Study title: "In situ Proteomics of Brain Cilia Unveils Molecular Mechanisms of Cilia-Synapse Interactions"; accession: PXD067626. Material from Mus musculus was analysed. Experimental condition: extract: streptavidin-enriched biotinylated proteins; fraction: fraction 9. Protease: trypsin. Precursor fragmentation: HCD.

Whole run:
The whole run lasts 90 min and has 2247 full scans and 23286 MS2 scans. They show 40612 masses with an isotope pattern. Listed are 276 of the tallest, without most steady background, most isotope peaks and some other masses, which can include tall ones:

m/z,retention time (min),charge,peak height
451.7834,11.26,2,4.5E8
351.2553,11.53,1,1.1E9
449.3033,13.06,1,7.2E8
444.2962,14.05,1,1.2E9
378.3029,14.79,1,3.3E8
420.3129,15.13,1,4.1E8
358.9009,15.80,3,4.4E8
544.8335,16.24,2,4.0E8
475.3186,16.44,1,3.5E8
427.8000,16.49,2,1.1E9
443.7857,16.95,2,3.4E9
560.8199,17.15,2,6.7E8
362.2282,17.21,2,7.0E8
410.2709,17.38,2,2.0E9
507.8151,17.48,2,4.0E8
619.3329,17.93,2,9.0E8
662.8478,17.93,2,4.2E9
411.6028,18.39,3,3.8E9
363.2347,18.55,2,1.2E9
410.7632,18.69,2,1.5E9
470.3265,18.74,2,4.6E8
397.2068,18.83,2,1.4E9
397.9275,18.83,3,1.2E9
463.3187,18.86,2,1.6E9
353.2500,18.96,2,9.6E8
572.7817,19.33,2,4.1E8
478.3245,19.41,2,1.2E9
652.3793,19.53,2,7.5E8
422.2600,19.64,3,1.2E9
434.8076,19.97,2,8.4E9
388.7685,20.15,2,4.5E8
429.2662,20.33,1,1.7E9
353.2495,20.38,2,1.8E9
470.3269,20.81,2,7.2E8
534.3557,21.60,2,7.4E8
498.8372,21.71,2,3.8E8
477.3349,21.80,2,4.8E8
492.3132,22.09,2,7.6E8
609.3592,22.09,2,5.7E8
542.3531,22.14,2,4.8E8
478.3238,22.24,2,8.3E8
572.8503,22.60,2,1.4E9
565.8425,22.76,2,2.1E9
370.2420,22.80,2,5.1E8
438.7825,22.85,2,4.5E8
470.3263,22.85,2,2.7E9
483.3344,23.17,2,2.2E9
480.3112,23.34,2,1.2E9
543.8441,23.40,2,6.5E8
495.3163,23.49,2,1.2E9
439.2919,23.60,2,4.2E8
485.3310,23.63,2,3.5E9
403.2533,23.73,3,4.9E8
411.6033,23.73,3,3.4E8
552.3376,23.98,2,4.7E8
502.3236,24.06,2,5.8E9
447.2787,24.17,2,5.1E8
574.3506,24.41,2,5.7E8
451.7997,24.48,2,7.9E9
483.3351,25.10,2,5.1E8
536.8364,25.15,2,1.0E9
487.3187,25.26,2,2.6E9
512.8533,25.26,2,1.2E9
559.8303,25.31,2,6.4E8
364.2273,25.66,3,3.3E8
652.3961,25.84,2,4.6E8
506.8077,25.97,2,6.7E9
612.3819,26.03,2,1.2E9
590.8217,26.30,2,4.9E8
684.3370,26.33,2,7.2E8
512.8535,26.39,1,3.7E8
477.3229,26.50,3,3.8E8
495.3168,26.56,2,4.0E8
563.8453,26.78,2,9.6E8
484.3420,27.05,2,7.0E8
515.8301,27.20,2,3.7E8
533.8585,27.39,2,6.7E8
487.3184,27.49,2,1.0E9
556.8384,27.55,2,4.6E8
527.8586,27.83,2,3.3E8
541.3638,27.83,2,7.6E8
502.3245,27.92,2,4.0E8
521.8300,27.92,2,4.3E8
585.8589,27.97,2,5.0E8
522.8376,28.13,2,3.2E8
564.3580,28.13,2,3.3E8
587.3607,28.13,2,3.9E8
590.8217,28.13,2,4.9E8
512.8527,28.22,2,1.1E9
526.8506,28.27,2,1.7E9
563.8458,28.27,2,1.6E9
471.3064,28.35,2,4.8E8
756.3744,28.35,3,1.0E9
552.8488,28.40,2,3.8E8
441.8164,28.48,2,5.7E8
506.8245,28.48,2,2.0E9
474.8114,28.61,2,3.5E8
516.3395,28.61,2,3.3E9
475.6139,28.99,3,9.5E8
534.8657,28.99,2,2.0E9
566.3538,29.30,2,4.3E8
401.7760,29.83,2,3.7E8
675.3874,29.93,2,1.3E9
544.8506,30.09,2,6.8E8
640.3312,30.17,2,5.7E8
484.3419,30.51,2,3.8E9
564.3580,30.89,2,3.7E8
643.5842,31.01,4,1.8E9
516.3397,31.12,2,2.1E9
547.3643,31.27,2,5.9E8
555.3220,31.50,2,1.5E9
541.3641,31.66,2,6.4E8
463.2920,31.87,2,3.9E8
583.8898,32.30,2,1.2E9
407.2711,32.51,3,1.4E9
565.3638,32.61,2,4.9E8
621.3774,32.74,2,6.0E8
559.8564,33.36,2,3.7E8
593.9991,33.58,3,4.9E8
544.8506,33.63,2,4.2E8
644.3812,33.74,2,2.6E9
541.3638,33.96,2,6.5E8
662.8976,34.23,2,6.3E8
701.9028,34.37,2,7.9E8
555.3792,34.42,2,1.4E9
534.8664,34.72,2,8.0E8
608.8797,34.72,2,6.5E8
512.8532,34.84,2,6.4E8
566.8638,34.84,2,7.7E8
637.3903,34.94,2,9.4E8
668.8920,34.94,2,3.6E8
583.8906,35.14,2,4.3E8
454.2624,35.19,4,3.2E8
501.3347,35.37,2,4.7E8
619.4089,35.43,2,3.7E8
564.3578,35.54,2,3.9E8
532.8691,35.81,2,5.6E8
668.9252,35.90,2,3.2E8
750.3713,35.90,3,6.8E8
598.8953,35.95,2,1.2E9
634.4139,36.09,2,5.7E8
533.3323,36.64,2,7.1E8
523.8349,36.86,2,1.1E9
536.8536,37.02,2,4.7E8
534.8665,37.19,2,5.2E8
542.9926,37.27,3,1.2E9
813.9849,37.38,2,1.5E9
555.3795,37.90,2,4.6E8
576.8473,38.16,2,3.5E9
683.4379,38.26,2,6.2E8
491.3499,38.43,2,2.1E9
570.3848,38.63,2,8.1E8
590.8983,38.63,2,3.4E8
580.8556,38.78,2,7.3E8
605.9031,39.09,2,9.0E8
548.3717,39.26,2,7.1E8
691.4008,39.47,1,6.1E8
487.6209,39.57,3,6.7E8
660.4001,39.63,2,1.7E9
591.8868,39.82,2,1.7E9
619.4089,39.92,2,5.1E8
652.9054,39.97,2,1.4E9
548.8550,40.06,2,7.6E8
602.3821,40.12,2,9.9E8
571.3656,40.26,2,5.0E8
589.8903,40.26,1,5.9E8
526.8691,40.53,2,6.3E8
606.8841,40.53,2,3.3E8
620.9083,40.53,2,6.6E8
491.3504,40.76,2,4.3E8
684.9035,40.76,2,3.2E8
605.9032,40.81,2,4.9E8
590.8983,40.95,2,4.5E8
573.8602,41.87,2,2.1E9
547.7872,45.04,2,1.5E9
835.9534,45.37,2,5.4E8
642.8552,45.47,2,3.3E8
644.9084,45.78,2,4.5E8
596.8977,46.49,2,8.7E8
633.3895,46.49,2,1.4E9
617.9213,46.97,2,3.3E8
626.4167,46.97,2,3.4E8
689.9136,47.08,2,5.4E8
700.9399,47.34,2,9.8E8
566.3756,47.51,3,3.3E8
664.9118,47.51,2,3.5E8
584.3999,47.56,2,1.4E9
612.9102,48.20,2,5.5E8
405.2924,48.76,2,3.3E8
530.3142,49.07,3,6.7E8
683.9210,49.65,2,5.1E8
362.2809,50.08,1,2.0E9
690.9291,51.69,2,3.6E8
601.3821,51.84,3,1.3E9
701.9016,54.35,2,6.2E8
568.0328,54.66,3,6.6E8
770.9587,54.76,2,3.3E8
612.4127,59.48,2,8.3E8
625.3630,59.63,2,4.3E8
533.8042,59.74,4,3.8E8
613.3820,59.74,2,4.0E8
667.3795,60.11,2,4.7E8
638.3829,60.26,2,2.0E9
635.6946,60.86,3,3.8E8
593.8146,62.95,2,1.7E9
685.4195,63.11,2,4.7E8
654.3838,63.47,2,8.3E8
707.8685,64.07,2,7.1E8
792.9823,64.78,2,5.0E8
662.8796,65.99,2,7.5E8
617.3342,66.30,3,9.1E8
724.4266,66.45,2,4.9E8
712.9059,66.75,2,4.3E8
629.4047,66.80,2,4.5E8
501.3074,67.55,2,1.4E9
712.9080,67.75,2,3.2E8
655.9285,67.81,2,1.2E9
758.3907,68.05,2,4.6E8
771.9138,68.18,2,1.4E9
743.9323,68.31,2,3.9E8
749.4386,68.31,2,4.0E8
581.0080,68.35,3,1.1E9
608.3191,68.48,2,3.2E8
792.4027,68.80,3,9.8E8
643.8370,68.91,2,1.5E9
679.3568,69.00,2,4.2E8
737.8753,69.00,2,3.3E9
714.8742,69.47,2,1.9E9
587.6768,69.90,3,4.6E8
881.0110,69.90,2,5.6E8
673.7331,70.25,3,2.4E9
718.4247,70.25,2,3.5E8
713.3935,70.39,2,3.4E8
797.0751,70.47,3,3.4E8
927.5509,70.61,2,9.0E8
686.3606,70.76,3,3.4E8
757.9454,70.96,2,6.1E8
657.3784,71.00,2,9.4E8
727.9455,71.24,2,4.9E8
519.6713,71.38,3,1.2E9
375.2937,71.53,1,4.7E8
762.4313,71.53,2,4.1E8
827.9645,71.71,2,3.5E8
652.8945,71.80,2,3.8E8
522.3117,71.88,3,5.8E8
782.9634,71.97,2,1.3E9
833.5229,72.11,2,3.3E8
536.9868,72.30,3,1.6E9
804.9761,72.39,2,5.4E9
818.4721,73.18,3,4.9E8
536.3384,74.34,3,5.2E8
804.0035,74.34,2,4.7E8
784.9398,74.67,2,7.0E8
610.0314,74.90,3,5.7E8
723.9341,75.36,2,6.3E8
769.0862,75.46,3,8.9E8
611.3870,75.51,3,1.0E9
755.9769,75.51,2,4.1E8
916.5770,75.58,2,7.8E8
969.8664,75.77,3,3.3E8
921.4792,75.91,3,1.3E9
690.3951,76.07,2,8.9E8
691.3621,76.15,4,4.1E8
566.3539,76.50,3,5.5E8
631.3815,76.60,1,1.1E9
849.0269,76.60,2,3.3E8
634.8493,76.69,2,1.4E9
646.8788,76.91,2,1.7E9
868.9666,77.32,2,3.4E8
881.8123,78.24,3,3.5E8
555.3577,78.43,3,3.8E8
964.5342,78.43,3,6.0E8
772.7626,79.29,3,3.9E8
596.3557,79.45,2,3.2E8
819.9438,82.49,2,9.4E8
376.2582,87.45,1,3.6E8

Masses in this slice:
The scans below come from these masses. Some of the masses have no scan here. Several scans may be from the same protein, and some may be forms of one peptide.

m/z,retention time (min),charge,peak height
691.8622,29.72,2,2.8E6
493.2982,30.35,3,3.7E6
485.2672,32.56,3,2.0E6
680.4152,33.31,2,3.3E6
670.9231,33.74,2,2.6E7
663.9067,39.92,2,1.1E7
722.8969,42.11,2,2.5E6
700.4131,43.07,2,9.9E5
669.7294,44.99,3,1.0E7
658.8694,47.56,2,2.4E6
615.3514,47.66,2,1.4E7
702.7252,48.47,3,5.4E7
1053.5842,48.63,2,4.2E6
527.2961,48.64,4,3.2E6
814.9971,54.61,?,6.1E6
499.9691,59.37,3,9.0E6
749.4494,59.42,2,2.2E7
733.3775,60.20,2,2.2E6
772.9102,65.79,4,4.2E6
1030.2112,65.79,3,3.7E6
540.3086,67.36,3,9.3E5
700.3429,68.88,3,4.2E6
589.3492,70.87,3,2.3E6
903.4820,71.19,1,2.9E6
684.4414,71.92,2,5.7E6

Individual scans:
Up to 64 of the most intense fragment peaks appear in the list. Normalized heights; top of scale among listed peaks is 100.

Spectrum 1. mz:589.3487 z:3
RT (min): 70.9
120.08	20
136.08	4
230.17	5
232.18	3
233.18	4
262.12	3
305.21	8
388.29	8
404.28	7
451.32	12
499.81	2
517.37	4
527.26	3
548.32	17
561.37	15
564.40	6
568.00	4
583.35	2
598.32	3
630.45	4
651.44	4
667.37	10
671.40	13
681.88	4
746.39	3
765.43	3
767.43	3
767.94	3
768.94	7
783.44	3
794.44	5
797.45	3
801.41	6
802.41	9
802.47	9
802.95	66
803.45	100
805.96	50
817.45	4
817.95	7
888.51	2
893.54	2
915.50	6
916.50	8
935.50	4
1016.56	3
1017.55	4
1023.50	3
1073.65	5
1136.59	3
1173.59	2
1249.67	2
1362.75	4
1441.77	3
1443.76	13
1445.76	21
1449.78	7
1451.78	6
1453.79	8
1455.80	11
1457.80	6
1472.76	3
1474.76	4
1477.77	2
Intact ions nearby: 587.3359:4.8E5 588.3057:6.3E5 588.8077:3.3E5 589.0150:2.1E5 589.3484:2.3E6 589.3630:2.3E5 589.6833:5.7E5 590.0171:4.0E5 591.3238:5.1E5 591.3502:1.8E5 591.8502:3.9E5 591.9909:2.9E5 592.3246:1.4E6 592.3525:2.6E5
Proposed sequence: [TMTpro]-VLLLSQDYGK[TMTpro] and a sodium ion in place of a proton (+21.982 Da), position not fixed by the fragments 40%; or another sequence or form 60%
Peaks accounted for: 451.32 -> y1; 671.40 -> y3; 1023.50 -> y6; 1136.59 -> y7; 1249.67 -> y8; 1362.75 -> y9; 681.88 -> y9^2; 404.28 -> b1; 517.37 -> b2; 630.45 -> b3; 583.35 -> prec-H2O^3; 136.08 -> imm Y; 305.21 -> intact tag

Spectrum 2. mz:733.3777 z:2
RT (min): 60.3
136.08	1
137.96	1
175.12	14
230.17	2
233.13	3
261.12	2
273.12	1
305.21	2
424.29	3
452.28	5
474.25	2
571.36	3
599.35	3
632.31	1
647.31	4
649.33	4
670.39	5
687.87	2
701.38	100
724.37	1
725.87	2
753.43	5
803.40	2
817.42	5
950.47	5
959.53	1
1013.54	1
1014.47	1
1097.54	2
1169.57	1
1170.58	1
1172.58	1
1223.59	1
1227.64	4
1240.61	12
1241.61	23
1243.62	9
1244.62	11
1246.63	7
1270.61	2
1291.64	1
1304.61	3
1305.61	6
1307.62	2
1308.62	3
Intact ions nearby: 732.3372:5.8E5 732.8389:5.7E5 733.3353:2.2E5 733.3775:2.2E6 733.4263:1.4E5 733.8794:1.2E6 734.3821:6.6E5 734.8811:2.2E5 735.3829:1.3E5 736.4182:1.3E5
Proposed sequence: [TMTpro]-FFAM[Oxidation]PYVDR 99%
Peaks accounted for: 175.12 -> y1; 649.33 -> y5; 1014.47 -> y8; 452.28 -> b1; 599.35 -> b2; 670.39 -> b3; 817.42 -> b4; 1291.64 -> b8; 273.12 -> y2-NH3; 632.31 -> y5-NH3; 803.40 -> y7-CH4SO; 950.47 -> y8-CH4SO; 753.43 -> b4-CH4SO; 1013.54 -> b6-CH4SO; 1227.64 -> b8-CH4SO; 424.29 -> a1; 571.36 -> a2; 701.38 -> prec-CH4SO^2; 724.37 -> prec-H2O^2; 136.08 -> imm Y; 305.21 -> intact tag

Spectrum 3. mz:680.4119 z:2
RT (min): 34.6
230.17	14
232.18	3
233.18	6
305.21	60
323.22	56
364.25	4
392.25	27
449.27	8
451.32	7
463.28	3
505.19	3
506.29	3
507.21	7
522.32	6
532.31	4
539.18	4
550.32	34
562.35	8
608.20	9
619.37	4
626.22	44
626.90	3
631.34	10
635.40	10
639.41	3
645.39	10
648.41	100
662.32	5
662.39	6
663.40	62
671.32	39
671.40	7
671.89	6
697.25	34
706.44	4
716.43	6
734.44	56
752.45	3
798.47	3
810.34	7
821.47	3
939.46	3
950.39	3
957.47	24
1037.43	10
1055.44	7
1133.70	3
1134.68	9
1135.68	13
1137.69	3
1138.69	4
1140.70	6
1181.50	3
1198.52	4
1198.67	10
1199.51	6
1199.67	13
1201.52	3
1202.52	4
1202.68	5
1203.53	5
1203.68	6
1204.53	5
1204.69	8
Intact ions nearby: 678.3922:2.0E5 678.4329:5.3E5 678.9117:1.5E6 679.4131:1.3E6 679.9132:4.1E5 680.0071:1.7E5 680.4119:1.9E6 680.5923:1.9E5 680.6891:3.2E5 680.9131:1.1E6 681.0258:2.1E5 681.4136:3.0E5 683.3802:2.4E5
Proposed sequence: unknown

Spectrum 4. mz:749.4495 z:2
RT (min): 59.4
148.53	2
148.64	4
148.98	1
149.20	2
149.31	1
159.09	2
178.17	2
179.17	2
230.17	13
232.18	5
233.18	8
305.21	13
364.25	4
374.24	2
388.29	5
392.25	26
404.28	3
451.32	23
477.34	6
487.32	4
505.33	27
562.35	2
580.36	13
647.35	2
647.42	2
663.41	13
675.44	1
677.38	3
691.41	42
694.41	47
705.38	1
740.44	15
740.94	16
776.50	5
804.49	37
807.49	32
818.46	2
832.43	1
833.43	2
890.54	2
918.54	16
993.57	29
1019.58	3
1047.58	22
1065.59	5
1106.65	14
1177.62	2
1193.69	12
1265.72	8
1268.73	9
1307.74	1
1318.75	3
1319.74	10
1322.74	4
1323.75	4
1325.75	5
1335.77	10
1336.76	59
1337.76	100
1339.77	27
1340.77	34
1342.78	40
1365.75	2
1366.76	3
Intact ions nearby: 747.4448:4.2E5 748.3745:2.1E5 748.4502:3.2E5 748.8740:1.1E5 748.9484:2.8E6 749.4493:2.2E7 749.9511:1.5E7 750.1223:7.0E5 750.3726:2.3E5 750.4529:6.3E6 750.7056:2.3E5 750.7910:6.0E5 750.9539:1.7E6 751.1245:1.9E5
Proposed sequence: [TMTpro]-SLWINEK[TMTpro] 99%
Peaks accounted for: 451.32 -> y1; 580.36 -> y2; 694.41 -> y3; 807.49 -> y4; 993.57 -> y5; 1106.65 -> y6; 392.25 -> b1; 505.33 -> b2; 691.41 -> b3; 804.49 -> b4; 918.54 -> b5; 1047.58 -> b6; 562.35 -> y2-H2O; 677.38 -> y3-NH3; 487.32 -> b2-H2O; 364.25 -> a1; 477.34 -> a2; 663.41 -> a3; 776.50 -> a4; 890.54 -> a5; 1019.58 -> a6; 740.44 -> prec-H2O^2; 740.94 -> prec-NH3^2; 159.09 -> imm W; 305.21 -> intact tag

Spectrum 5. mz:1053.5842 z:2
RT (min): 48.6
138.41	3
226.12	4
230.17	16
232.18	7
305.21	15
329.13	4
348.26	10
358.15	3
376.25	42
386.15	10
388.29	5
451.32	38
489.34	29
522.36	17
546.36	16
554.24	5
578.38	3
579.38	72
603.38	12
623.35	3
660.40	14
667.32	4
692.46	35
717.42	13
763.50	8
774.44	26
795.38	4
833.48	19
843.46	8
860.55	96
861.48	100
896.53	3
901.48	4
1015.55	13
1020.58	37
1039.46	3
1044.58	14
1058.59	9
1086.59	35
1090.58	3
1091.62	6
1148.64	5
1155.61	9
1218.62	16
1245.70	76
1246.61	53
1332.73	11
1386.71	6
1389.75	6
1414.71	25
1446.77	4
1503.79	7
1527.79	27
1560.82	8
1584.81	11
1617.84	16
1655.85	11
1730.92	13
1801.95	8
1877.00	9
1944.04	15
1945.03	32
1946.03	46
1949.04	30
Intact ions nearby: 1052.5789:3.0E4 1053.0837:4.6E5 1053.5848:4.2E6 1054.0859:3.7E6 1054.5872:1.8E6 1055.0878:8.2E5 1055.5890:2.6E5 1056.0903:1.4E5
Proposed sequence: [TMTpro]-ALGGGGGSPGAC[Carbamidomethyl]PALGAK[TMTpro] 99%
Peaks accounted for: 451.32 -> y1; 522.36 -> y2; 579.38 -> y3; 692.46 -> y4; 763.50 -> y5; 860.55 -> y6; 1020.58 -> y7; 1091.62 -> y8; 1148.64 -> y9; 1245.70 -> y10; 623.35 -> y10^2; 1332.73 -> y11; 1389.75 -> y12; 1446.77 -> y13; 1503.79 -> y14; 1560.82 -> y15; 1617.84 -> y16; 1730.92 -> y17; 376.25 -> b1; 489.34 -> b2; 546.36 -> b3; 603.38 -> b4; 660.40 -> b5; 717.42 -> b6; 774.44 -> b7; 861.48 -> b8; 1015.55 -> b10; 1086.59 -> b11; 1246.61 -> b12; 1414.71 -> b14; 1527.79 -> b15; 1584.81 -> b16; 1655.85 -> b17; 843.46 -> b8-H2O; 348.26 -> a1; 833.48 -> a8; 1058.59 -> a11; 1218.62 -> a12; 1386.71 -> a14; 1044.58 -> prec-H2O^2; 226.12 -> internal PGA; 329.13 -> internal AC[Carbamidomethyl]P; 386.15 -> internal PGAC[Carbamidomethyl]; 554.24 -> internal PGAC[Carbamidomethyl]PA; 305.21 -> intact tag

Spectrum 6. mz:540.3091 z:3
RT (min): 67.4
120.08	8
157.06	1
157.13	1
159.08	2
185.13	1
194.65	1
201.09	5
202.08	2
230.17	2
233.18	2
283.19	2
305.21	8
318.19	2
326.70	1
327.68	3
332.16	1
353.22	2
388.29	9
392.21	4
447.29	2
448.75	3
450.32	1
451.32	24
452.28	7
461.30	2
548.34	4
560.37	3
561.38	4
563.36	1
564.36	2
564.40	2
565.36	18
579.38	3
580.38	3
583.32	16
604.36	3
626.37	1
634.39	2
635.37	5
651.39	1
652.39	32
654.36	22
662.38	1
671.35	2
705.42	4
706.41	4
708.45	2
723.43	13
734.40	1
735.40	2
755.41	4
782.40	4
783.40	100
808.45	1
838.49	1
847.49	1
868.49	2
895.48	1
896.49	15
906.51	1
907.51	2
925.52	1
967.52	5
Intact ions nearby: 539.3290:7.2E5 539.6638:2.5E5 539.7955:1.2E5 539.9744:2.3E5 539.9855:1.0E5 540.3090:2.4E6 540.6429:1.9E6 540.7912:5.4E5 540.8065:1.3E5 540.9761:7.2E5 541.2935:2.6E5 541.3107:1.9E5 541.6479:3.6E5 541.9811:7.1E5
Proposed sequence: [TMTpro]-FMAELASNK[TMTpro] 99%
Peaks accounted for: 451.32 -> y1; 565.36 -> y2; 283.19 -> y2^2; 652.39 -> y3; 326.70 -> y3^2; 723.43 -> y4; 452.28 -> b1; 583.32 -> b2; 654.36 -> b3; 783.40 -> b4; 896.49 -> b5; 967.52 -> b6; 548.34 -> y2-NH3; 634.39 -> y3-H2O; 635.37 -> y3-NH3; 318.19 -> y3-NH3^2; 705.42 -> y4-H2O; 706.41 -> y4-NH3; 353.22 -> y4-H2O^2; 626.37 -> a3; 755.41 -> a4; 868.49 -> a5; 157.13 -> internal LA-CO; 159.08 -> internal AS; 185.13 -> internal LA; 201.09 -> internal AE; 202.08 -> internal SN; 120.08 -> imm F; 305.21 -> intact tag

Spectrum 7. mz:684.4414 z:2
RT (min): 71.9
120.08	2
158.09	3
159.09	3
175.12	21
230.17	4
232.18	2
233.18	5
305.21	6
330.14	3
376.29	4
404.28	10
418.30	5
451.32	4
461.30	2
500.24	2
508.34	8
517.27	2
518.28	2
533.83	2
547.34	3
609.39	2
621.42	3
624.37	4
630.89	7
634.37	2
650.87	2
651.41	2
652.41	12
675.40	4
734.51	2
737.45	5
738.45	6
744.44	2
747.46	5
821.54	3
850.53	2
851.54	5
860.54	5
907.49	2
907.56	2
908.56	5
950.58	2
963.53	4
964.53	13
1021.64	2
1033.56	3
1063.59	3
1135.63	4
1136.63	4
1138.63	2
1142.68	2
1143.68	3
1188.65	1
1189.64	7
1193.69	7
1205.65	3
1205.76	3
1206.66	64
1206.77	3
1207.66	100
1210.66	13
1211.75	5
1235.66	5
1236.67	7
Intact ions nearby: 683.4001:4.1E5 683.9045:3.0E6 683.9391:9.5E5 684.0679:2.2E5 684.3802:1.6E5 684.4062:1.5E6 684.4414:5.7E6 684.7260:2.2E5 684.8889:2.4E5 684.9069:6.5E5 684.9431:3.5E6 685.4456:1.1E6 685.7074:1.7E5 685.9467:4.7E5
Proposed sequence: [TMTpro]-LESLLGK[TMTpro] 70%; or [TMTpro]-LESLIGK[TMTpro] 10%; or [TMTpro]-LESILGK[TMTpro] 10%
Peaks accounted for (top candidate): 451.32 -> y1; 508.34 -> y2; 621.42 -> y3; 734.51 -> y4; 821.54 -> y5; 950.58 -> y6; 418.30 -> b1; 547.34 -> b2; 634.37 -> b3; 747.46 -> b4; 860.54 -> b5; 305.21 -> intact tag

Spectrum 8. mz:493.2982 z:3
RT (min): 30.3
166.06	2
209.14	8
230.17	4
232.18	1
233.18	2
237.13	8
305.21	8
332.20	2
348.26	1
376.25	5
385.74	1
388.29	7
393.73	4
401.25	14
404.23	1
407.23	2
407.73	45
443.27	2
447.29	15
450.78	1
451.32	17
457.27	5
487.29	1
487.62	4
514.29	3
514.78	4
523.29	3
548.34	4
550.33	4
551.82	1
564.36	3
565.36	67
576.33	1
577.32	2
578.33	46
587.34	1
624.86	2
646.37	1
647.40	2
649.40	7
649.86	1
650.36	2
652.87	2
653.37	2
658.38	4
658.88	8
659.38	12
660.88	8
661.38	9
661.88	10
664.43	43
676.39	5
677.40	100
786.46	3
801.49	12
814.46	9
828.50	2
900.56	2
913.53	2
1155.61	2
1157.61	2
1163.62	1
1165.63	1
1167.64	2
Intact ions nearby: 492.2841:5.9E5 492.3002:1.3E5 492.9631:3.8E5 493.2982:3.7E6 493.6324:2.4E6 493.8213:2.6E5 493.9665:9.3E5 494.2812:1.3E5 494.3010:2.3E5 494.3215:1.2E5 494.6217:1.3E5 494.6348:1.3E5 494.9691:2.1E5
Proposed sequence: [TMTpro]-AAMVHVNK[TMTpro] 99%
Peaks accounted for: 451.32 -> y1; 565.36 -> y2; 664.43 -> y3; 801.49 -> y4; 401.25 -> y4^2; 900.56 -> y5; 450.78 -> y5^2; 551.82 -> y7^2; 376.25 -> b1; 447.29 -> b2; 578.33 -> b3; 677.40 -> b4; 814.46 -> b5; 407.73 -> b5^2; 913.53 -> b6; 457.27 -> b6^2; 514.29 -> b7^2; 548.34 -> y2-NH3; 647.40 -> y3-NH3; 348.26 -> a1; 550.33 -> a3; 649.40 -> a4; 786.46 -> a5; 487.62 -> prec-NH3^3; 209.14 -> internal VH-CO; 237.13 -> internal VH; 305.21 -> intact tag

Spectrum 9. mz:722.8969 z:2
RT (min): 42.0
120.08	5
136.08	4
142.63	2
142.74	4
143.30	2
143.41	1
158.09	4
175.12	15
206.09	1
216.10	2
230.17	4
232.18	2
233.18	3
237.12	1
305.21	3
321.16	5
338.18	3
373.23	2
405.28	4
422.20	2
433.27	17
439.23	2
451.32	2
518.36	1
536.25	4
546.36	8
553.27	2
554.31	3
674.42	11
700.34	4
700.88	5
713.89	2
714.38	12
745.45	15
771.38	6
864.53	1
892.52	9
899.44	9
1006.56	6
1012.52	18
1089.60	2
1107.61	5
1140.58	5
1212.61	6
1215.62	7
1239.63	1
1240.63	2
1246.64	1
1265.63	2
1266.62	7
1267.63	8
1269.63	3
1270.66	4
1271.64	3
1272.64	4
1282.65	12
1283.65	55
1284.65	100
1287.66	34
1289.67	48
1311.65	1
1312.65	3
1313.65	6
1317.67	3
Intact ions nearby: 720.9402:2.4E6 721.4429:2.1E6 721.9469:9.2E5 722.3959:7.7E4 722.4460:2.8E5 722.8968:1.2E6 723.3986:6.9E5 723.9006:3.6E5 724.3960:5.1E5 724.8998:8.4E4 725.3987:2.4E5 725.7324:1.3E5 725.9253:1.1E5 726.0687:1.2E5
Proposed sequence: [TMTpro]-QLQAFNTYR 99%
Peaks accounted for: 175.12 -> y1; 338.18 -> y2; 439.23 -> y3; 553.27 -> y4; 700.34 -> y5; 771.38 -> y6; 899.44 -> y7; 1012.52 -> y8; 433.27 -> b1; 546.36 -> b2; 674.42 -> b3; 745.45 -> b4; 892.52 -> b5; 1006.56 -> b6; 1107.61 -> b7; 158.09 -> y1-NH3; 321.16 -> y2-NH3; 422.20 -> y3-NH3; 536.25 -> y4-NH3; 1089.60 -> b7-H2O; 405.28 -> a1; 518.36 -> a2; 864.53 -> a5; 713.89 -> prec-H2O^2; 714.38 -> prec-NH3^2; 120.08 -> imm F; 136.08 -> imm Y; 305.21 -> intact tag

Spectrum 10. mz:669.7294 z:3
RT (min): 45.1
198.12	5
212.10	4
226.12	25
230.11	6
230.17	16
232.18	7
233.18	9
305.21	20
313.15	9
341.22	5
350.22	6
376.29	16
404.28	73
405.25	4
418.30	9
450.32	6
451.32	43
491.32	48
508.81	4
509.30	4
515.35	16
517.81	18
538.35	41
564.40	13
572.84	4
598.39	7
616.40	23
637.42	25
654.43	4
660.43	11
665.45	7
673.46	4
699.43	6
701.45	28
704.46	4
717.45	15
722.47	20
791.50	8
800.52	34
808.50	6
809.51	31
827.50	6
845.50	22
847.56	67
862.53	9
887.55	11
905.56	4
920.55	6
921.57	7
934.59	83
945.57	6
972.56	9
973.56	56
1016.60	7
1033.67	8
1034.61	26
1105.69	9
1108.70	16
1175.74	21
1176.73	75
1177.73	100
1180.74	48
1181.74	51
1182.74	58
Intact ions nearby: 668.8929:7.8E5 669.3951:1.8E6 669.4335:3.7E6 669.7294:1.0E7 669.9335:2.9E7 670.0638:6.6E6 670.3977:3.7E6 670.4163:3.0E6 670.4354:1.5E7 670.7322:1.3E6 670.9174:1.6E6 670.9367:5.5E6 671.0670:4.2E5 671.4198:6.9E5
Proposed sequence: [TMTpro]-PLTTQQPQSGTLK[TMTpro] 99%
Peaks accounted for: 451.32 -> y1; 564.40 -> y2; 665.45 -> y3; 722.47 -> y4; 809.51 -> y5; 1034.61 -> y7; 517.81 -> y7^2; 515.35 -> b2; 616.40 -> b3; 717.45 -> b4; 845.50 -> b5; 973.56 -> b6; 704.46 -> y4-H2O; 791.50 -> y5-H2O; 1016.60 -> y7-H2O; 508.81 -> y7-H2O^2; 509.30 -> y7-NH3^2; 572.84 -> y8-H2O^2; 598.39 -> b3-H2O; 699.43 -> b4-H2O; 827.50 -> b5-H2O; 945.57 -> a6; 313.15 -> internal PQS; 305.21 -> intact tag

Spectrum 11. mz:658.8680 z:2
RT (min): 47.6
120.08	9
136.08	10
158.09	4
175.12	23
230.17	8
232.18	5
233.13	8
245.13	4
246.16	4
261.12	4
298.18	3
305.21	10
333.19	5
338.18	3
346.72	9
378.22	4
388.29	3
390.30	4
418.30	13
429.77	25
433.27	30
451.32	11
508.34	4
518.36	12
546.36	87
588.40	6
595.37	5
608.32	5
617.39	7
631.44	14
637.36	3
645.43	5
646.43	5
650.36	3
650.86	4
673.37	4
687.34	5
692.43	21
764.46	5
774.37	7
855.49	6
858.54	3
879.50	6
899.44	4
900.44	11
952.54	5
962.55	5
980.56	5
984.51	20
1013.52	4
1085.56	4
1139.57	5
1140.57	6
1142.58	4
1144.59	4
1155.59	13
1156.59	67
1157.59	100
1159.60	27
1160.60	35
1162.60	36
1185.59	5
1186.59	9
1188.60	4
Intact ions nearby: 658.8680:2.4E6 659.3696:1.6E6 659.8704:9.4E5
Relative to scan 9, the neutral mass is about 128.06 Da lighter. Recurring here: scan 9's y1, y2 and y7. Moved by the same mass: scan 9's b2 to 418.30 (b1 here), b3 to 546.36 (b2 here), b4 to 617.39 (b3 here), b5 to 764.46 (b4 here).
Proposed sequence: [TMTpro]-LQAFNTYR 99%
Peaks accounted for: 175.12 -> y1; 338.18 -> y2; 899.44 -> y7; 418.30 -> b1; 546.36 -> b2; 617.39 -> b3; 764.46 -> b4; 158.09 -> y1-NH3; 390.30 -> a1; 518.36 -> a2; 120.08 -> imm F; 136.08 -> imm Y; 305.21 -> intact tag

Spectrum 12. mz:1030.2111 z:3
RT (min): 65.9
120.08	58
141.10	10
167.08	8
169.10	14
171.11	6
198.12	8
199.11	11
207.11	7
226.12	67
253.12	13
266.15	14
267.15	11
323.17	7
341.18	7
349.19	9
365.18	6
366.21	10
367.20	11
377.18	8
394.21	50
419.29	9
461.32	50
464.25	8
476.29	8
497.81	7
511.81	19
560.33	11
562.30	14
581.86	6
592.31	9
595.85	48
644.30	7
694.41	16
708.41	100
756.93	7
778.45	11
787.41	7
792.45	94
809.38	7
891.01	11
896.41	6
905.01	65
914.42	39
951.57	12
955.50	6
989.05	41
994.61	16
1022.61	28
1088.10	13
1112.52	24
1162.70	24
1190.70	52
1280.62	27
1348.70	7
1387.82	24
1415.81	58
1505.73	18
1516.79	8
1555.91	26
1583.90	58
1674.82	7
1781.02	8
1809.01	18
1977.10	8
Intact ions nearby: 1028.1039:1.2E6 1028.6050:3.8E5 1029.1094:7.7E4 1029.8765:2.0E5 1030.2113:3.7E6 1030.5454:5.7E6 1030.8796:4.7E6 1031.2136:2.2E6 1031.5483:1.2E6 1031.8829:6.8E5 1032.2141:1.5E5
Proposed sequence: [TMTpro]-RPPPAQAPAPQPAPQPAPTPSVGSSFFS 90%
Peaks accounted for: 253.12 -> y2; 914.42 -> y9; 1112.52 -> y11; 1280.62 -> y13; 1505.73 -> y15; 461.32 -> b1; 951.57 -> b6; 476.29 -> b6^2; 1022.61 -> b7; 511.81 -> b7^2; 560.33 -> b8^2; 1190.70 -> b9; 595.85 -> b9^2; 1415.81 -> b11; 708.41 -> b11^2; 756.93 -> b12^2; 1583.90 -> b13; 792.45 -> b13^2; 1809.01 -> b15; 905.01 -> b15^2; 1977.10 -> b17; 989.05 -> b17^2; 1088.10 -> b19^2; 896.41 -> y9-H2O; 994.61 -> a7; 1162.70 -> a9; 1387.82 -> a11; 1555.91 -> a13; 1781.02 -> a15; 141.10 -> internal PA-CO; 169.10 -> internal PA; 171.11 -> internal PT-CO; 198.12 -> internal PQ-CO; 199.11 -> internal PT; 226.12 -> internal PQ; 266.15 -> internal PPA; 323.17 -> internal PQP; 341.18 -> internal PSVG; 367.20 -> internal PAPT; 394.21 -> internal PPAQ; 464.25 -> internal PAPTP; 562.30 -> internal PPPAQA; 592.31 -> internal PQPAPT; 120.08 -> imm F

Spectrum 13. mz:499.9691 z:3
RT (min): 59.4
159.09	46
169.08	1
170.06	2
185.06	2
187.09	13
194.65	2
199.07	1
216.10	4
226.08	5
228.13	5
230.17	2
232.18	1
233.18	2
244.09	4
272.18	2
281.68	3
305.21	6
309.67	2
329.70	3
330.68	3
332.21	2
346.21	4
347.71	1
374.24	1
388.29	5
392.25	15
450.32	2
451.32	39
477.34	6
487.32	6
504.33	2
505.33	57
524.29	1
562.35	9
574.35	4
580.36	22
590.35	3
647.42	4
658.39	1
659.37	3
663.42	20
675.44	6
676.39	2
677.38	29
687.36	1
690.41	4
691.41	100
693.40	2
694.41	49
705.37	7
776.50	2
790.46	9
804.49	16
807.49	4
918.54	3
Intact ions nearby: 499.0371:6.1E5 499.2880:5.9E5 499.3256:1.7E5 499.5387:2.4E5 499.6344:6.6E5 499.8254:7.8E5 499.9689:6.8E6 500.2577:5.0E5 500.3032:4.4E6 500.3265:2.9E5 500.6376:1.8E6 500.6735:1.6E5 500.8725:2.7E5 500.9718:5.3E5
The same neutral mass as scan 4, at another charge and at about the same time. Recurring here: scan 4's b2, b3, b4, b5, y1, y2, y3 and y4.
Proposed sequence: [TMTpro]-SLWINEK[TMTpro] 99%
Peaks accounted for: 451.32 -> y1; 580.36 -> y2; 694.41 -> y3; 347.71 -> y3^2; 807.49 -> y4; 392.25 -> b1; 505.33 -> b2; 691.41 -> b3; 804.49 -> b4; 918.54 -> b5; 562.35 -> y2-H2O; 281.68 -> y2-H2O^2; 676.39 -> y3-H2O; 677.38 -> y3-NH3; 790.46 -> y4-NH3; 487.32 -> b2-H2O; 477.34 -> a2; 663.42 -> a3; 776.50 -> a4; 216.10 -> internal NE-CO; 226.08 -> internal NE-H2O; 228.13 -> internal IN; 244.09 -> internal NE; 159.09 -> imm W; 305.21 -> intact tag

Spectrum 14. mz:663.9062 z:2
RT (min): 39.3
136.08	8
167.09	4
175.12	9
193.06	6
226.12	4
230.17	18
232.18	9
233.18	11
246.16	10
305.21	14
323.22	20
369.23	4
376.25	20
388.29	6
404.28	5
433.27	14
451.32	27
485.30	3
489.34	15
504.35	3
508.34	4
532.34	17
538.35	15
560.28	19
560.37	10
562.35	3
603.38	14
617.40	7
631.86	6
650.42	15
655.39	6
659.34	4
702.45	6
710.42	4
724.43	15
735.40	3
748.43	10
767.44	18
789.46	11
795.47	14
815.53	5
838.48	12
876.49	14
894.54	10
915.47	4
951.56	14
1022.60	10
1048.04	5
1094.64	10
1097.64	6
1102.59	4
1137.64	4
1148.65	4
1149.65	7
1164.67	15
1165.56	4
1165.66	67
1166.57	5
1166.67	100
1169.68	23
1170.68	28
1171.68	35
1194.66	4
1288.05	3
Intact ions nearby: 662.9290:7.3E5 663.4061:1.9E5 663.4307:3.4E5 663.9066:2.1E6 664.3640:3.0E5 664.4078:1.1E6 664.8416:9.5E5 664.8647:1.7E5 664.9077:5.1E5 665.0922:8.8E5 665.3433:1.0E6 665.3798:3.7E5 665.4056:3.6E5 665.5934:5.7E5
Proposed sequence: [TMTpro]-ALAGMQK[TMTpro] 99%
Peaks accounted for: 451.32 -> y1; 710.42 -> y3; 767.44 -> y4; 838.48 -> y5; 951.56 -> y6; 376.25 -> b1; 489.34 -> b2; 560.37 -> b3; 617.40 -> b4; 748.43 -> b5; 876.49 -> b6; 562.35 -> y2-NH3; 655.39 -> prec-NH3^2; 305.21 -> intact tag

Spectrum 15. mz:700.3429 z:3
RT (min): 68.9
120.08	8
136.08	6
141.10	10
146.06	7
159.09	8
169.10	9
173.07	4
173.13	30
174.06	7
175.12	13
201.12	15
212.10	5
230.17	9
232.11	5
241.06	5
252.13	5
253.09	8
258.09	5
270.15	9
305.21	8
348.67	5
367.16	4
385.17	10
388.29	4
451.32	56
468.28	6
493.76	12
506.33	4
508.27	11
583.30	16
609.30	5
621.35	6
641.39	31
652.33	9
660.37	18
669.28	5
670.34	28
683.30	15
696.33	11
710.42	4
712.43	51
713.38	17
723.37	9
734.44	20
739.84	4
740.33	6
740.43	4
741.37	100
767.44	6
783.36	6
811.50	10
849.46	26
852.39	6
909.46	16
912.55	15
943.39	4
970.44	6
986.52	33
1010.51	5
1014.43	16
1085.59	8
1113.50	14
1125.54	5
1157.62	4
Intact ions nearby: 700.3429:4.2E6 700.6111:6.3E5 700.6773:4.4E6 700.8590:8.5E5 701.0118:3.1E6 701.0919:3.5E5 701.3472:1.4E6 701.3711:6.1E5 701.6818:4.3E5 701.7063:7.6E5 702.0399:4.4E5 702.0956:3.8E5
Proposed sequence: [TMTpro]-SC[Carbamidomethyl]GSSC[Carbamidomethyl]AVHDLIFWR 99%
Peaks accounted for: 175.12 -> y1; 508.27 -> y3; 621.35 -> y4; 734.44 -> y5; 849.46 -> y6; 986.52 -> y7; 493.76 -> y7^2; 1085.59 -> y8; 609.30 -> b3; 696.33 -> b4; 783.36 -> b5; 943.39 -> b6; 1014.43 -> b7; 1113.50 -> b8; 683.30 -> b10^2; 739.84 -> b11^2; 120.08 -> imm F; 159.09 -> imm W; 305.21 -> intact tag; 740.33 -> b11^2 iso1

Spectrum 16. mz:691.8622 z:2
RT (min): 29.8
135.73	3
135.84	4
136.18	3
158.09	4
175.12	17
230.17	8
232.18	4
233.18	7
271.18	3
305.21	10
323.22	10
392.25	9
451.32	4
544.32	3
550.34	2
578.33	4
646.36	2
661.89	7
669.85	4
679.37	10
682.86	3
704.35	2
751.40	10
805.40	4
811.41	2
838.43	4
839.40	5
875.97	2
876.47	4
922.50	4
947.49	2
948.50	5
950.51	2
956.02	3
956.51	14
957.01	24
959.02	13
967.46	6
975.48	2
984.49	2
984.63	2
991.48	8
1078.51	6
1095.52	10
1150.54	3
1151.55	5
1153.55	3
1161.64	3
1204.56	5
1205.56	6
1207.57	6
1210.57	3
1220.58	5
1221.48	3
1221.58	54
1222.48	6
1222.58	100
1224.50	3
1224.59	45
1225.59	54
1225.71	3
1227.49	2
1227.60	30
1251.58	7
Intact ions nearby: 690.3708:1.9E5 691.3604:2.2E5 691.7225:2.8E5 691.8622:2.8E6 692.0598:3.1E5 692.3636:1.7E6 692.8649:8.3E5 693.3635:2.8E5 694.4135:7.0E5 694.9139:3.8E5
Proposed sequence: [TMTpro]-SWTC[Carbamidomethyl]QQLR 99%
Peaks accounted for: 175.12 -> y1; 544.32 -> y4; 704.35 -> y5; 805.40 -> y6; 991.48 -> y7; 392.25 -> b1; 578.33 -> b2; 679.37 -> b3; 839.40 -> b4; 967.46 -> b5; 1095.52 -> b6; 158.09 -> y1-NH3; 271.18 -> y2-NH3; 811.41 -> a4; 682.86 -> prec-H2O^2; 305.21 -> intact tag

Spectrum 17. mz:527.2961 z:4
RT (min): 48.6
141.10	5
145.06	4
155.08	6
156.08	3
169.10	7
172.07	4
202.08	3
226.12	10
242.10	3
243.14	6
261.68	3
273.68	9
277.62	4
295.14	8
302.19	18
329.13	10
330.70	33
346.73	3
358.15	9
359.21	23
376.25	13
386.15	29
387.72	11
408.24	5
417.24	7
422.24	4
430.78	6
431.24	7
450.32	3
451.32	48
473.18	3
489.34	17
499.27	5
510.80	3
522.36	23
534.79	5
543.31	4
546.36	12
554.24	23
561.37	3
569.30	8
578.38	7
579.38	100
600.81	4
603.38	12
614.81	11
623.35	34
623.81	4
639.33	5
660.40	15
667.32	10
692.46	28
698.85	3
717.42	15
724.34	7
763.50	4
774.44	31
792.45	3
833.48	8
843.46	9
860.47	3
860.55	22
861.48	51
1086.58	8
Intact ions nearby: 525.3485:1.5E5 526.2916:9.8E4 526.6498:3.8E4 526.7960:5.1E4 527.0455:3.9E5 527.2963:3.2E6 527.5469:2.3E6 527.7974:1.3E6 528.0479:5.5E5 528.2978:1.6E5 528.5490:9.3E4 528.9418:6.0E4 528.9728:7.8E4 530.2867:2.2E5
Same neutral mass as scan 5, at another charge and at about the same time. The peaks in common include that scan's b11, y1, y2, y3, y4, y5, y6 and y10^2.
Proposed sequence: [TMTpro]-ALGGGGGSPGAC[Carbamidomethyl]PALGAK[TMTpro] 99%
Peaks accounted for: 451.32 -> y1; 522.36 -> y2; 261.68 -> y2^2; 579.38 -> y3; 692.46 -> y4; 346.73 -> y4^2; 763.50 -> y5; 860.55 -> y6; 430.78 -> y6^2; 510.80 -> y7^2; 623.35 -> y10^2; 376.25 -> b1; 489.34 -> b2; 546.36 -> b3; 603.38 -> b4; 660.40 -> b5; 717.42 -> b6; 774.44 -> b7; 861.48 -> b8; 1086.58 -> b11; 561.37 -> y3-H2O; 843.46 -> b8-H2O; 833.48 -> a8; 141.10 -> internal PA-CO; 145.06 -> internal GS; 155.08 -> internal PG; 169.10 -> internal PA; 172.07 -> internal GGG; 202.08 -> internal GGS; 226.12 -> internal PGA; 329.13 -> internal AC[Carbamidomethyl]P; 386.15 -> internal PGAC[Carbamidomethyl]; 554.24 -> internal PGAC[Carbamidomethyl]PA

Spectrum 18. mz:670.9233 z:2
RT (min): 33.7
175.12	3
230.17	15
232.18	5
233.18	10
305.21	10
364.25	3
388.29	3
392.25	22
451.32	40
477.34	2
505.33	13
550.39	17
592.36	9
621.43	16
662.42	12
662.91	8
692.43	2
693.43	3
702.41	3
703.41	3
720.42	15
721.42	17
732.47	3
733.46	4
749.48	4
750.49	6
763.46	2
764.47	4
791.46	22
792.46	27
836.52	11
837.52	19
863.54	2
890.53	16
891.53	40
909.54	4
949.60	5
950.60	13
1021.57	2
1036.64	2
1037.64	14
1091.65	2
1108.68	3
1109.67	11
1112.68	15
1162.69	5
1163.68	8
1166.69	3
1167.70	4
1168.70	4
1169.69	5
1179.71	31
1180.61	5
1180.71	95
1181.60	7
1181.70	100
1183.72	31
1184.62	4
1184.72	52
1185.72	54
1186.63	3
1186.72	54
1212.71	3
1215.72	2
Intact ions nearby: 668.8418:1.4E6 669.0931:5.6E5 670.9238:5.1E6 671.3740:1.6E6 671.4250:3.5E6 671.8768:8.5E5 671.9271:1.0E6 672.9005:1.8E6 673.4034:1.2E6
Proposed sequence: [TMTpro]-SLSQAVK[TMTpro] 99%
Peaks accounted for: 451.32 -> y1; 550.39 -> y2; 621.43 -> y3; 749.48 -> y4; 836.52 -> y5; 949.60 -> y6; 392.25 -> b1; 505.33 -> b2; 592.36 -> b3; 720.42 -> b4; 791.46 -> b5; 890.53 -> b6; 702.41 -> b4-H2O; 364.25 -> a1; 477.34 -> a2; 692.43 -> a4; 763.46 -> a5; 305.21 -> intact tag

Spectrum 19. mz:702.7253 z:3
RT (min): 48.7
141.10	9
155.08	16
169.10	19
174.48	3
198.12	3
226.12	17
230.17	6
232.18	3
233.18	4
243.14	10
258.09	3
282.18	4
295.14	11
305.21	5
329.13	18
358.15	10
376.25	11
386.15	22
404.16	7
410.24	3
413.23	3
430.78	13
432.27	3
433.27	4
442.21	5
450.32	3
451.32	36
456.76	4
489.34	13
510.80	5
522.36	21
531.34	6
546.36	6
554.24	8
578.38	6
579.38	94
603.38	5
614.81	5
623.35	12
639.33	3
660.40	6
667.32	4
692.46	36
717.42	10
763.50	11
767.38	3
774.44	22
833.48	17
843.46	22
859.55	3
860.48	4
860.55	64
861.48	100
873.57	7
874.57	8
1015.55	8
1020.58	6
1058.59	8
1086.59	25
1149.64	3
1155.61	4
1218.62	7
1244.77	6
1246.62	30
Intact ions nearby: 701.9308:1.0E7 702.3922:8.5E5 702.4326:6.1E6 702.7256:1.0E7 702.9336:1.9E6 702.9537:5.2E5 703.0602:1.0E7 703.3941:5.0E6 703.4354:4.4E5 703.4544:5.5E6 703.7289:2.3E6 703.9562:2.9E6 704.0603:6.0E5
The same neutral mass as scan 5, at another charge and at about the same time. The peaks in common include scan 5's y1, y2, y3, y4, y5, y6, y7 and y10^2.
Proposed sequence: [TMTpro]-ALGGGGGSPGAC[Carbamidomethyl]PALGAK[TMTpro] 99%
Peaks accounted for: 451.32 -> y1; 522.36 -> y2; 579.38 -> y3; 692.46 -> y4; 763.50 -> y5; 860.55 -> y6; 430.78 -> y6^2; 1020.58 -> y7; 510.80 -> y7^2; 623.35 -> y10^2; 376.25 -> b1; 489.34 -> b2; 546.36 -> b3; 603.38 -> b4; 660.40 -> b5; 717.42 -> b6; 774.44 -> b7; 861.48 -> b8; 1015.55 -> b10; 1086.59 -> b11; 1246.62 -> b12; 843.46 -> b8-H2O; 833.48 -> a8; 1058.59 -> a11; 1218.62 -> a12; 141.10 -> internal PA-CO; 155.08 -> internal PG; 169.10 -> internal PA; 226.12 -> internal PGA; 258.09 -> internal C[Carbamidomethyl]P; 282.18 -> internal PAL; 329.13 -> internal AC[Carbamidomethyl]P; 386.15 -> internal PGAC[Carbamidomethyl]; 410.24 -> internal PALGA; 442.21 -> internal C[Carbamidomethyl]PAL; 554.24 -> internal PGAC[Carbamidomethyl]PA; 305.21 -> intact tag

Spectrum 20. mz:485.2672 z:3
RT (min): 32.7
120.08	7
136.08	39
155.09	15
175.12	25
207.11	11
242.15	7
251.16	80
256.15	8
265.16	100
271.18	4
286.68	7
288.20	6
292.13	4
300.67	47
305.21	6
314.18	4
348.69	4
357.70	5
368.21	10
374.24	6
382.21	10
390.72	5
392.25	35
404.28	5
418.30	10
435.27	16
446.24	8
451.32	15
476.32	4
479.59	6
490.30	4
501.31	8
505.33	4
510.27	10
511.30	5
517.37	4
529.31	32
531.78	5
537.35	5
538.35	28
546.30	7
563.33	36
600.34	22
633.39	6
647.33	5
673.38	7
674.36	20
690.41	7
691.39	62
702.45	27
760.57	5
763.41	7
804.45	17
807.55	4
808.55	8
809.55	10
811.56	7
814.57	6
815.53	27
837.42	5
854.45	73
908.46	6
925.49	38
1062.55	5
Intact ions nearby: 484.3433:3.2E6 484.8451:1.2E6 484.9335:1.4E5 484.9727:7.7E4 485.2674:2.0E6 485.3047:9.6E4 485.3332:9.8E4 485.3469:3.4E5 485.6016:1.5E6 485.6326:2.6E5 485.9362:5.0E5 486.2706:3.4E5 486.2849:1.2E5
Proposed sequence: [TMTpro]-SHAYQQFLR 99%
Peaks accounted for: 175.12 -> y1; 288.20 -> y2; 435.27 -> y3; 563.33 -> y4; 691.39 -> y5; 854.45 -> y6; 925.49 -> y7; 1062.55 -> y8; 531.78 -> y8^2; 392.25 -> b1; 529.31 -> b2; 265.16 -> b2^2; 600.34 -> b3; 300.67 -> b3^2; 763.41 -> b4; 382.21 -> b4^2; 446.24 -> b5^2; 510.27 -> b6^2; 271.18 -> y2-NH3; 546.30 -> y4-NH3; 674.36 -> y5-NH3; 837.42 -> y6-NH3; 908.46 -> y7-NH3; 511.30 -> b2-H2O; 256.15 -> b2-H2O^2; 501.31 -> a2; 479.59 -> prec-NH3^3; 292.13 -> internal YQ; 120.08 -> imm F; 136.08 -> imm Y; 305.21 -> intact tag

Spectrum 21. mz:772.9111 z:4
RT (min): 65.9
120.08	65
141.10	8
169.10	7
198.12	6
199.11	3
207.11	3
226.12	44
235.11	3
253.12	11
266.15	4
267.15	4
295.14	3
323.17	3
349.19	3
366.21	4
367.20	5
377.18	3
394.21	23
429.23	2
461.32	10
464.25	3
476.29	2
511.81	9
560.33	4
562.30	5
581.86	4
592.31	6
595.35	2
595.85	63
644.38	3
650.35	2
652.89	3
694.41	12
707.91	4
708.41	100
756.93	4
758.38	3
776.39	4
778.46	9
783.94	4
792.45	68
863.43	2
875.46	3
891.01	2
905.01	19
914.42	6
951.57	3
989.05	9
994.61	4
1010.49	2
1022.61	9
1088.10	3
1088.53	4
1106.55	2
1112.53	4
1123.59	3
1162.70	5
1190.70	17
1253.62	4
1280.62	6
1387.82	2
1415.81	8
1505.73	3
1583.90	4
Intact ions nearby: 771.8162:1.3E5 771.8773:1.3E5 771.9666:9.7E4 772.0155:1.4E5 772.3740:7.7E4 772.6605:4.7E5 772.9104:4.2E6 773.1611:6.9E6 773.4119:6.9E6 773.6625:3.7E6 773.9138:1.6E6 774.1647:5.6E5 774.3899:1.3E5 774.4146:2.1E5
Same neutral mass as scan 12, in a different charge state and at about the same time. Shared peaks include scan 12's b15^2, b17^2, b19^2, y2, y9, y11, y13 and y15.
Proposed sequence: [TMTpro]-RPPPAQAPAPQPAPQPAPTPSVGSSFFS 90%
Peaks accounted for: 253.12 -> y2; 914.42 -> y9; 1112.53 -> y11; 1280.62 -> y13; 1505.73 -> y15; 461.32 -> b1; 951.57 -> b6; 476.29 -> b6^2; 1022.61 -> b7; 511.81 -> b7^2; 560.33 -> b8^2; 1190.70 -> b9; 595.85 -> b9^2; 644.38 -> b10^2; 1415.81 -> b11; 708.41 -> b11^2; 756.93 -> b12^2; 1583.90 -> b13; 792.45 -> b13^2; 905.01 -> b15^2; 989.05 -> b17^2; 1088.10 -> b19^2; 235.11 -> y2-H2O; 783.94 -> b13-NH3^2; 994.61 -> a7; 1162.70 -> a9; 1387.82 -> a11; 141.10 -> internal PA-CO; 169.10 -> internal PA; 198.12 -> internal PQ-CO; 199.11 -> internal PT; 226.12 -> internal PQ; 266.15 -> internal PPA; 267.15 -> internal FF-CO; 295.14 -> internal FF; 323.17 -> internal PQP; 367.20 -> internal PAPT; 394.21 -> internal PPAQ; 464.25 -> internal PAPTP; 562.30 -> internal PPPAQA; 592.31 -> internal PQPAPT; 120.08 -> imm F

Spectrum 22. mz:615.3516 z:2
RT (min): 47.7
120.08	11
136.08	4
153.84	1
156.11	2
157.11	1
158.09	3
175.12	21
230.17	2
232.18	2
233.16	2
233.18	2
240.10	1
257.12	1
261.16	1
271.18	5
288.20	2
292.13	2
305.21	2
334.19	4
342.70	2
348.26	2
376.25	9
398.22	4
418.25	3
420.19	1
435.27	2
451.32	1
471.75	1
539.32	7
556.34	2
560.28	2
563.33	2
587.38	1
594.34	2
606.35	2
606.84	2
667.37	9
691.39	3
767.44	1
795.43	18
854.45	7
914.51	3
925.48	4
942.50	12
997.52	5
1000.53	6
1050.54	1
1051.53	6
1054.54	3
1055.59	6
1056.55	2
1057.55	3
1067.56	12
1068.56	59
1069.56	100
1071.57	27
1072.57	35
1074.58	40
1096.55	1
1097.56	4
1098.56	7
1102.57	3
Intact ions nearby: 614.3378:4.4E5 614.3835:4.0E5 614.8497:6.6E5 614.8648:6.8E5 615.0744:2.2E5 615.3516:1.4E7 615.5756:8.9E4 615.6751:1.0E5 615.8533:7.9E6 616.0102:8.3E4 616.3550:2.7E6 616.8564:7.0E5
Against scan 20, the neutral mass is about 224.09 Da lighter. The peaks in common include scan 20's y1, y2, y3, y4, y5 and y6. Moved by the same mass: that scan's b3 to 376.25 (b1 here), b4 to 539.32 (b2 here).
Proposed sequence: [TMTpro]-AYQQFLR 99%
Peaks accounted for: 175.12 -> y1; 288.20 -> y2; 435.27 -> y3; 563.33 -> y4; 691.39 -> y5; 854.45 -> y6; 376.25 -> b1; 539.32 -> b2; 667.37 -> b3; 795.43 -> b4; 942.50 -> b5; 1055.59 -> b6; 157.11 -> y1-H2O; 158.09 -> y1-NH3; 271.18 -> y2-NH3; 418.25 -> y3-NH3; 348.26 -> a1; 767.44 -> a4; 914.51 -> a5; 606.35 -> prec-H2O^2; 606.84 -> prec-NH3^2; 420.19 -> internal YQQ; 120.08 -> imm F; 136.08 -> imm Y; 305.21 -> intact tag

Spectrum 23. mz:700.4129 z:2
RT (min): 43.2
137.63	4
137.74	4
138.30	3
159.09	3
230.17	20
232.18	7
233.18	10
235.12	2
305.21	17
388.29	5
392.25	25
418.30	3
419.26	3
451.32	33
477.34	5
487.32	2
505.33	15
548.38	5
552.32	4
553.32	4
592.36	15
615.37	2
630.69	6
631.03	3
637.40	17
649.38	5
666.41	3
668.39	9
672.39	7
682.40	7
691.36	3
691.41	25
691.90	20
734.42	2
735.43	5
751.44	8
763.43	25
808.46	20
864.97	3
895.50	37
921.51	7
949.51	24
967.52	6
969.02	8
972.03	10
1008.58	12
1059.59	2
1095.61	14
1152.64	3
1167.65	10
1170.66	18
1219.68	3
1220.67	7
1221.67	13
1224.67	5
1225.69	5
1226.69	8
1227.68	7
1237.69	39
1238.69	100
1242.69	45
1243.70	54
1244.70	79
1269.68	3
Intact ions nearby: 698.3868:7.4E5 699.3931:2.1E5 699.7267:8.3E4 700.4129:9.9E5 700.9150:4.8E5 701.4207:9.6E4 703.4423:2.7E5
Proposed sequence: [TMTpro]-SISGNWK[TMTpro] 99%
Peaks accounted for: 451.32 -> y1; 637.40 -> y2; 751.44 -> y3; 808.46 -> y4; 895.50 -> y5; 1008.58 -> y6; 392.25 -> b1; 505.33 -> b2; 592.36 -> b3; 649.38 -> b4; 763.43 -> b5; 949.51 -> b6; 734.42 -> y3-NH3; 487.32 -> b2-H2O; 477.34 -> a2; 735.43 -> a5; 921.51 -> a6; 691.41 -> prec-H2O^2; 691.90 -> prec-NH3^2; 159.09 -> imm W; 305.21 -> intact tag

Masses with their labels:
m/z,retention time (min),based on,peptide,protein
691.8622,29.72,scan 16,[TMTpro]-SWTC[Carbamidomethyl]QQLR,Mrpl47
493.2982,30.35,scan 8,[TMTpro]-AAMVHVNK[TMTpro],Rtn3
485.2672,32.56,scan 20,[TMTpro]-SHAYQQFLR,Sptbn1
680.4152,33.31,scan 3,no label,-
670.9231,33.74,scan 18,[TMTpro]-SLSQAVK[TMTpro],Syn2
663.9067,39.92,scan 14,[TMTpro]-ALAGMQK[TMTpro],Arfgef3
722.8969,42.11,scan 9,[TMTpro]-QLQAFNTYR,Sptbn1
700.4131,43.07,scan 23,[TMTpro]-SISGNWK[TMTpro],Syn2 (or a close relative)
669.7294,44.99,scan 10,[TMTpro]-PLTTQQPQSGTLK[TMTpro],Syn2
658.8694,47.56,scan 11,[TMTpro]-LQAFNTYR,Sptbn1
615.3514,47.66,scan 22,[TMTpro]-AYQQFLR,Sptbn1
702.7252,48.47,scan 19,[TMTpro]-ALGGGGGSPGAC[Carbamidomethyl]PALGAK[TMTpro],Rtn3
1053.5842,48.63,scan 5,[TMTpro]-ALGGGGGSPGAC[Carbamidomethyl]PALGAK[TMTpro],Rtn3
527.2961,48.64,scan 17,[TMTpro]-ALGGGGGSPGAC[Carbamidomethyl]PALGAK[TMTpro],Rtn3
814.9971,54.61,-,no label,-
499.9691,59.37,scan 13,[TMTpro]-SLWINEK[TMTpro],Sptbn1
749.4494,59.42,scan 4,[TMTpro]-SLWINEK[TMTpro],Sptbn1
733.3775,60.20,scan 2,[TMTpro]-FFAM[Oxidation]PYVDR,Mrpl47
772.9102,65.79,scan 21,[TMTpro]-RPPPAQAPAPQPAPQPAPTPSVGSSFFS,Syn2
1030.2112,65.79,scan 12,[TMTpro]-RPPPAQAPAPQPAPQPAPTPSVGSSFFS,Syn2
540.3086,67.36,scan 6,[TMTpro]-FMAELASNK[TMTpro],Sptbn1
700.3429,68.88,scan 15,[TMTpro]-SC[Carbamidomethyl]GSSC[Carbamidomethyl]AVHDLIFWR,a variant or close relative of Rtn3
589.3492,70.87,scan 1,"[TMTpro]-VLLLSQDYGK[TMTpro] plus a sodium ion in place of a proton (+21.982 Da), site not determined (only a guess)","Sptbn1, if the peptide is right"
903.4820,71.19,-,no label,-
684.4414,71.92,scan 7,[TMTpro]-LESLLGK[TMTpro] (I or L uncertain),Rtn3 (or a close relative)

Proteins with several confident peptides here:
- Scans 2 and 16: 2 peptides of Large ribosomal subunit protein uL29m (Mrpl47, Q8K2Y7). These scans cover residues 86-93 and 201-209 of its 252 residues.
- Scans 4, 6, 9, 11, 13, 20 and 22: 6 peptides of Spectrin beta chain, non-erythrocytic 1 (Sptbn1, Q62261). These scans cover residues 340-348, 1168-1176, 1288-1294 and 1319-1327 of its 2363 residues. Scan 1 may belong here too.
- Scans 5, 7, 8, 15, 17 and 19: 4 peptides of Reticulon-3 (Rtn3, Q9ES97) or of its close relatives.
- Scans 10, 12, 18, 21 and 23: 4 peptides of Synapsin-2 (Syn2, Q64332). These scans cover residues 59-93, 331-337 and 430-442 of its 586 residues. 1 of the peptides could also come from a close relative.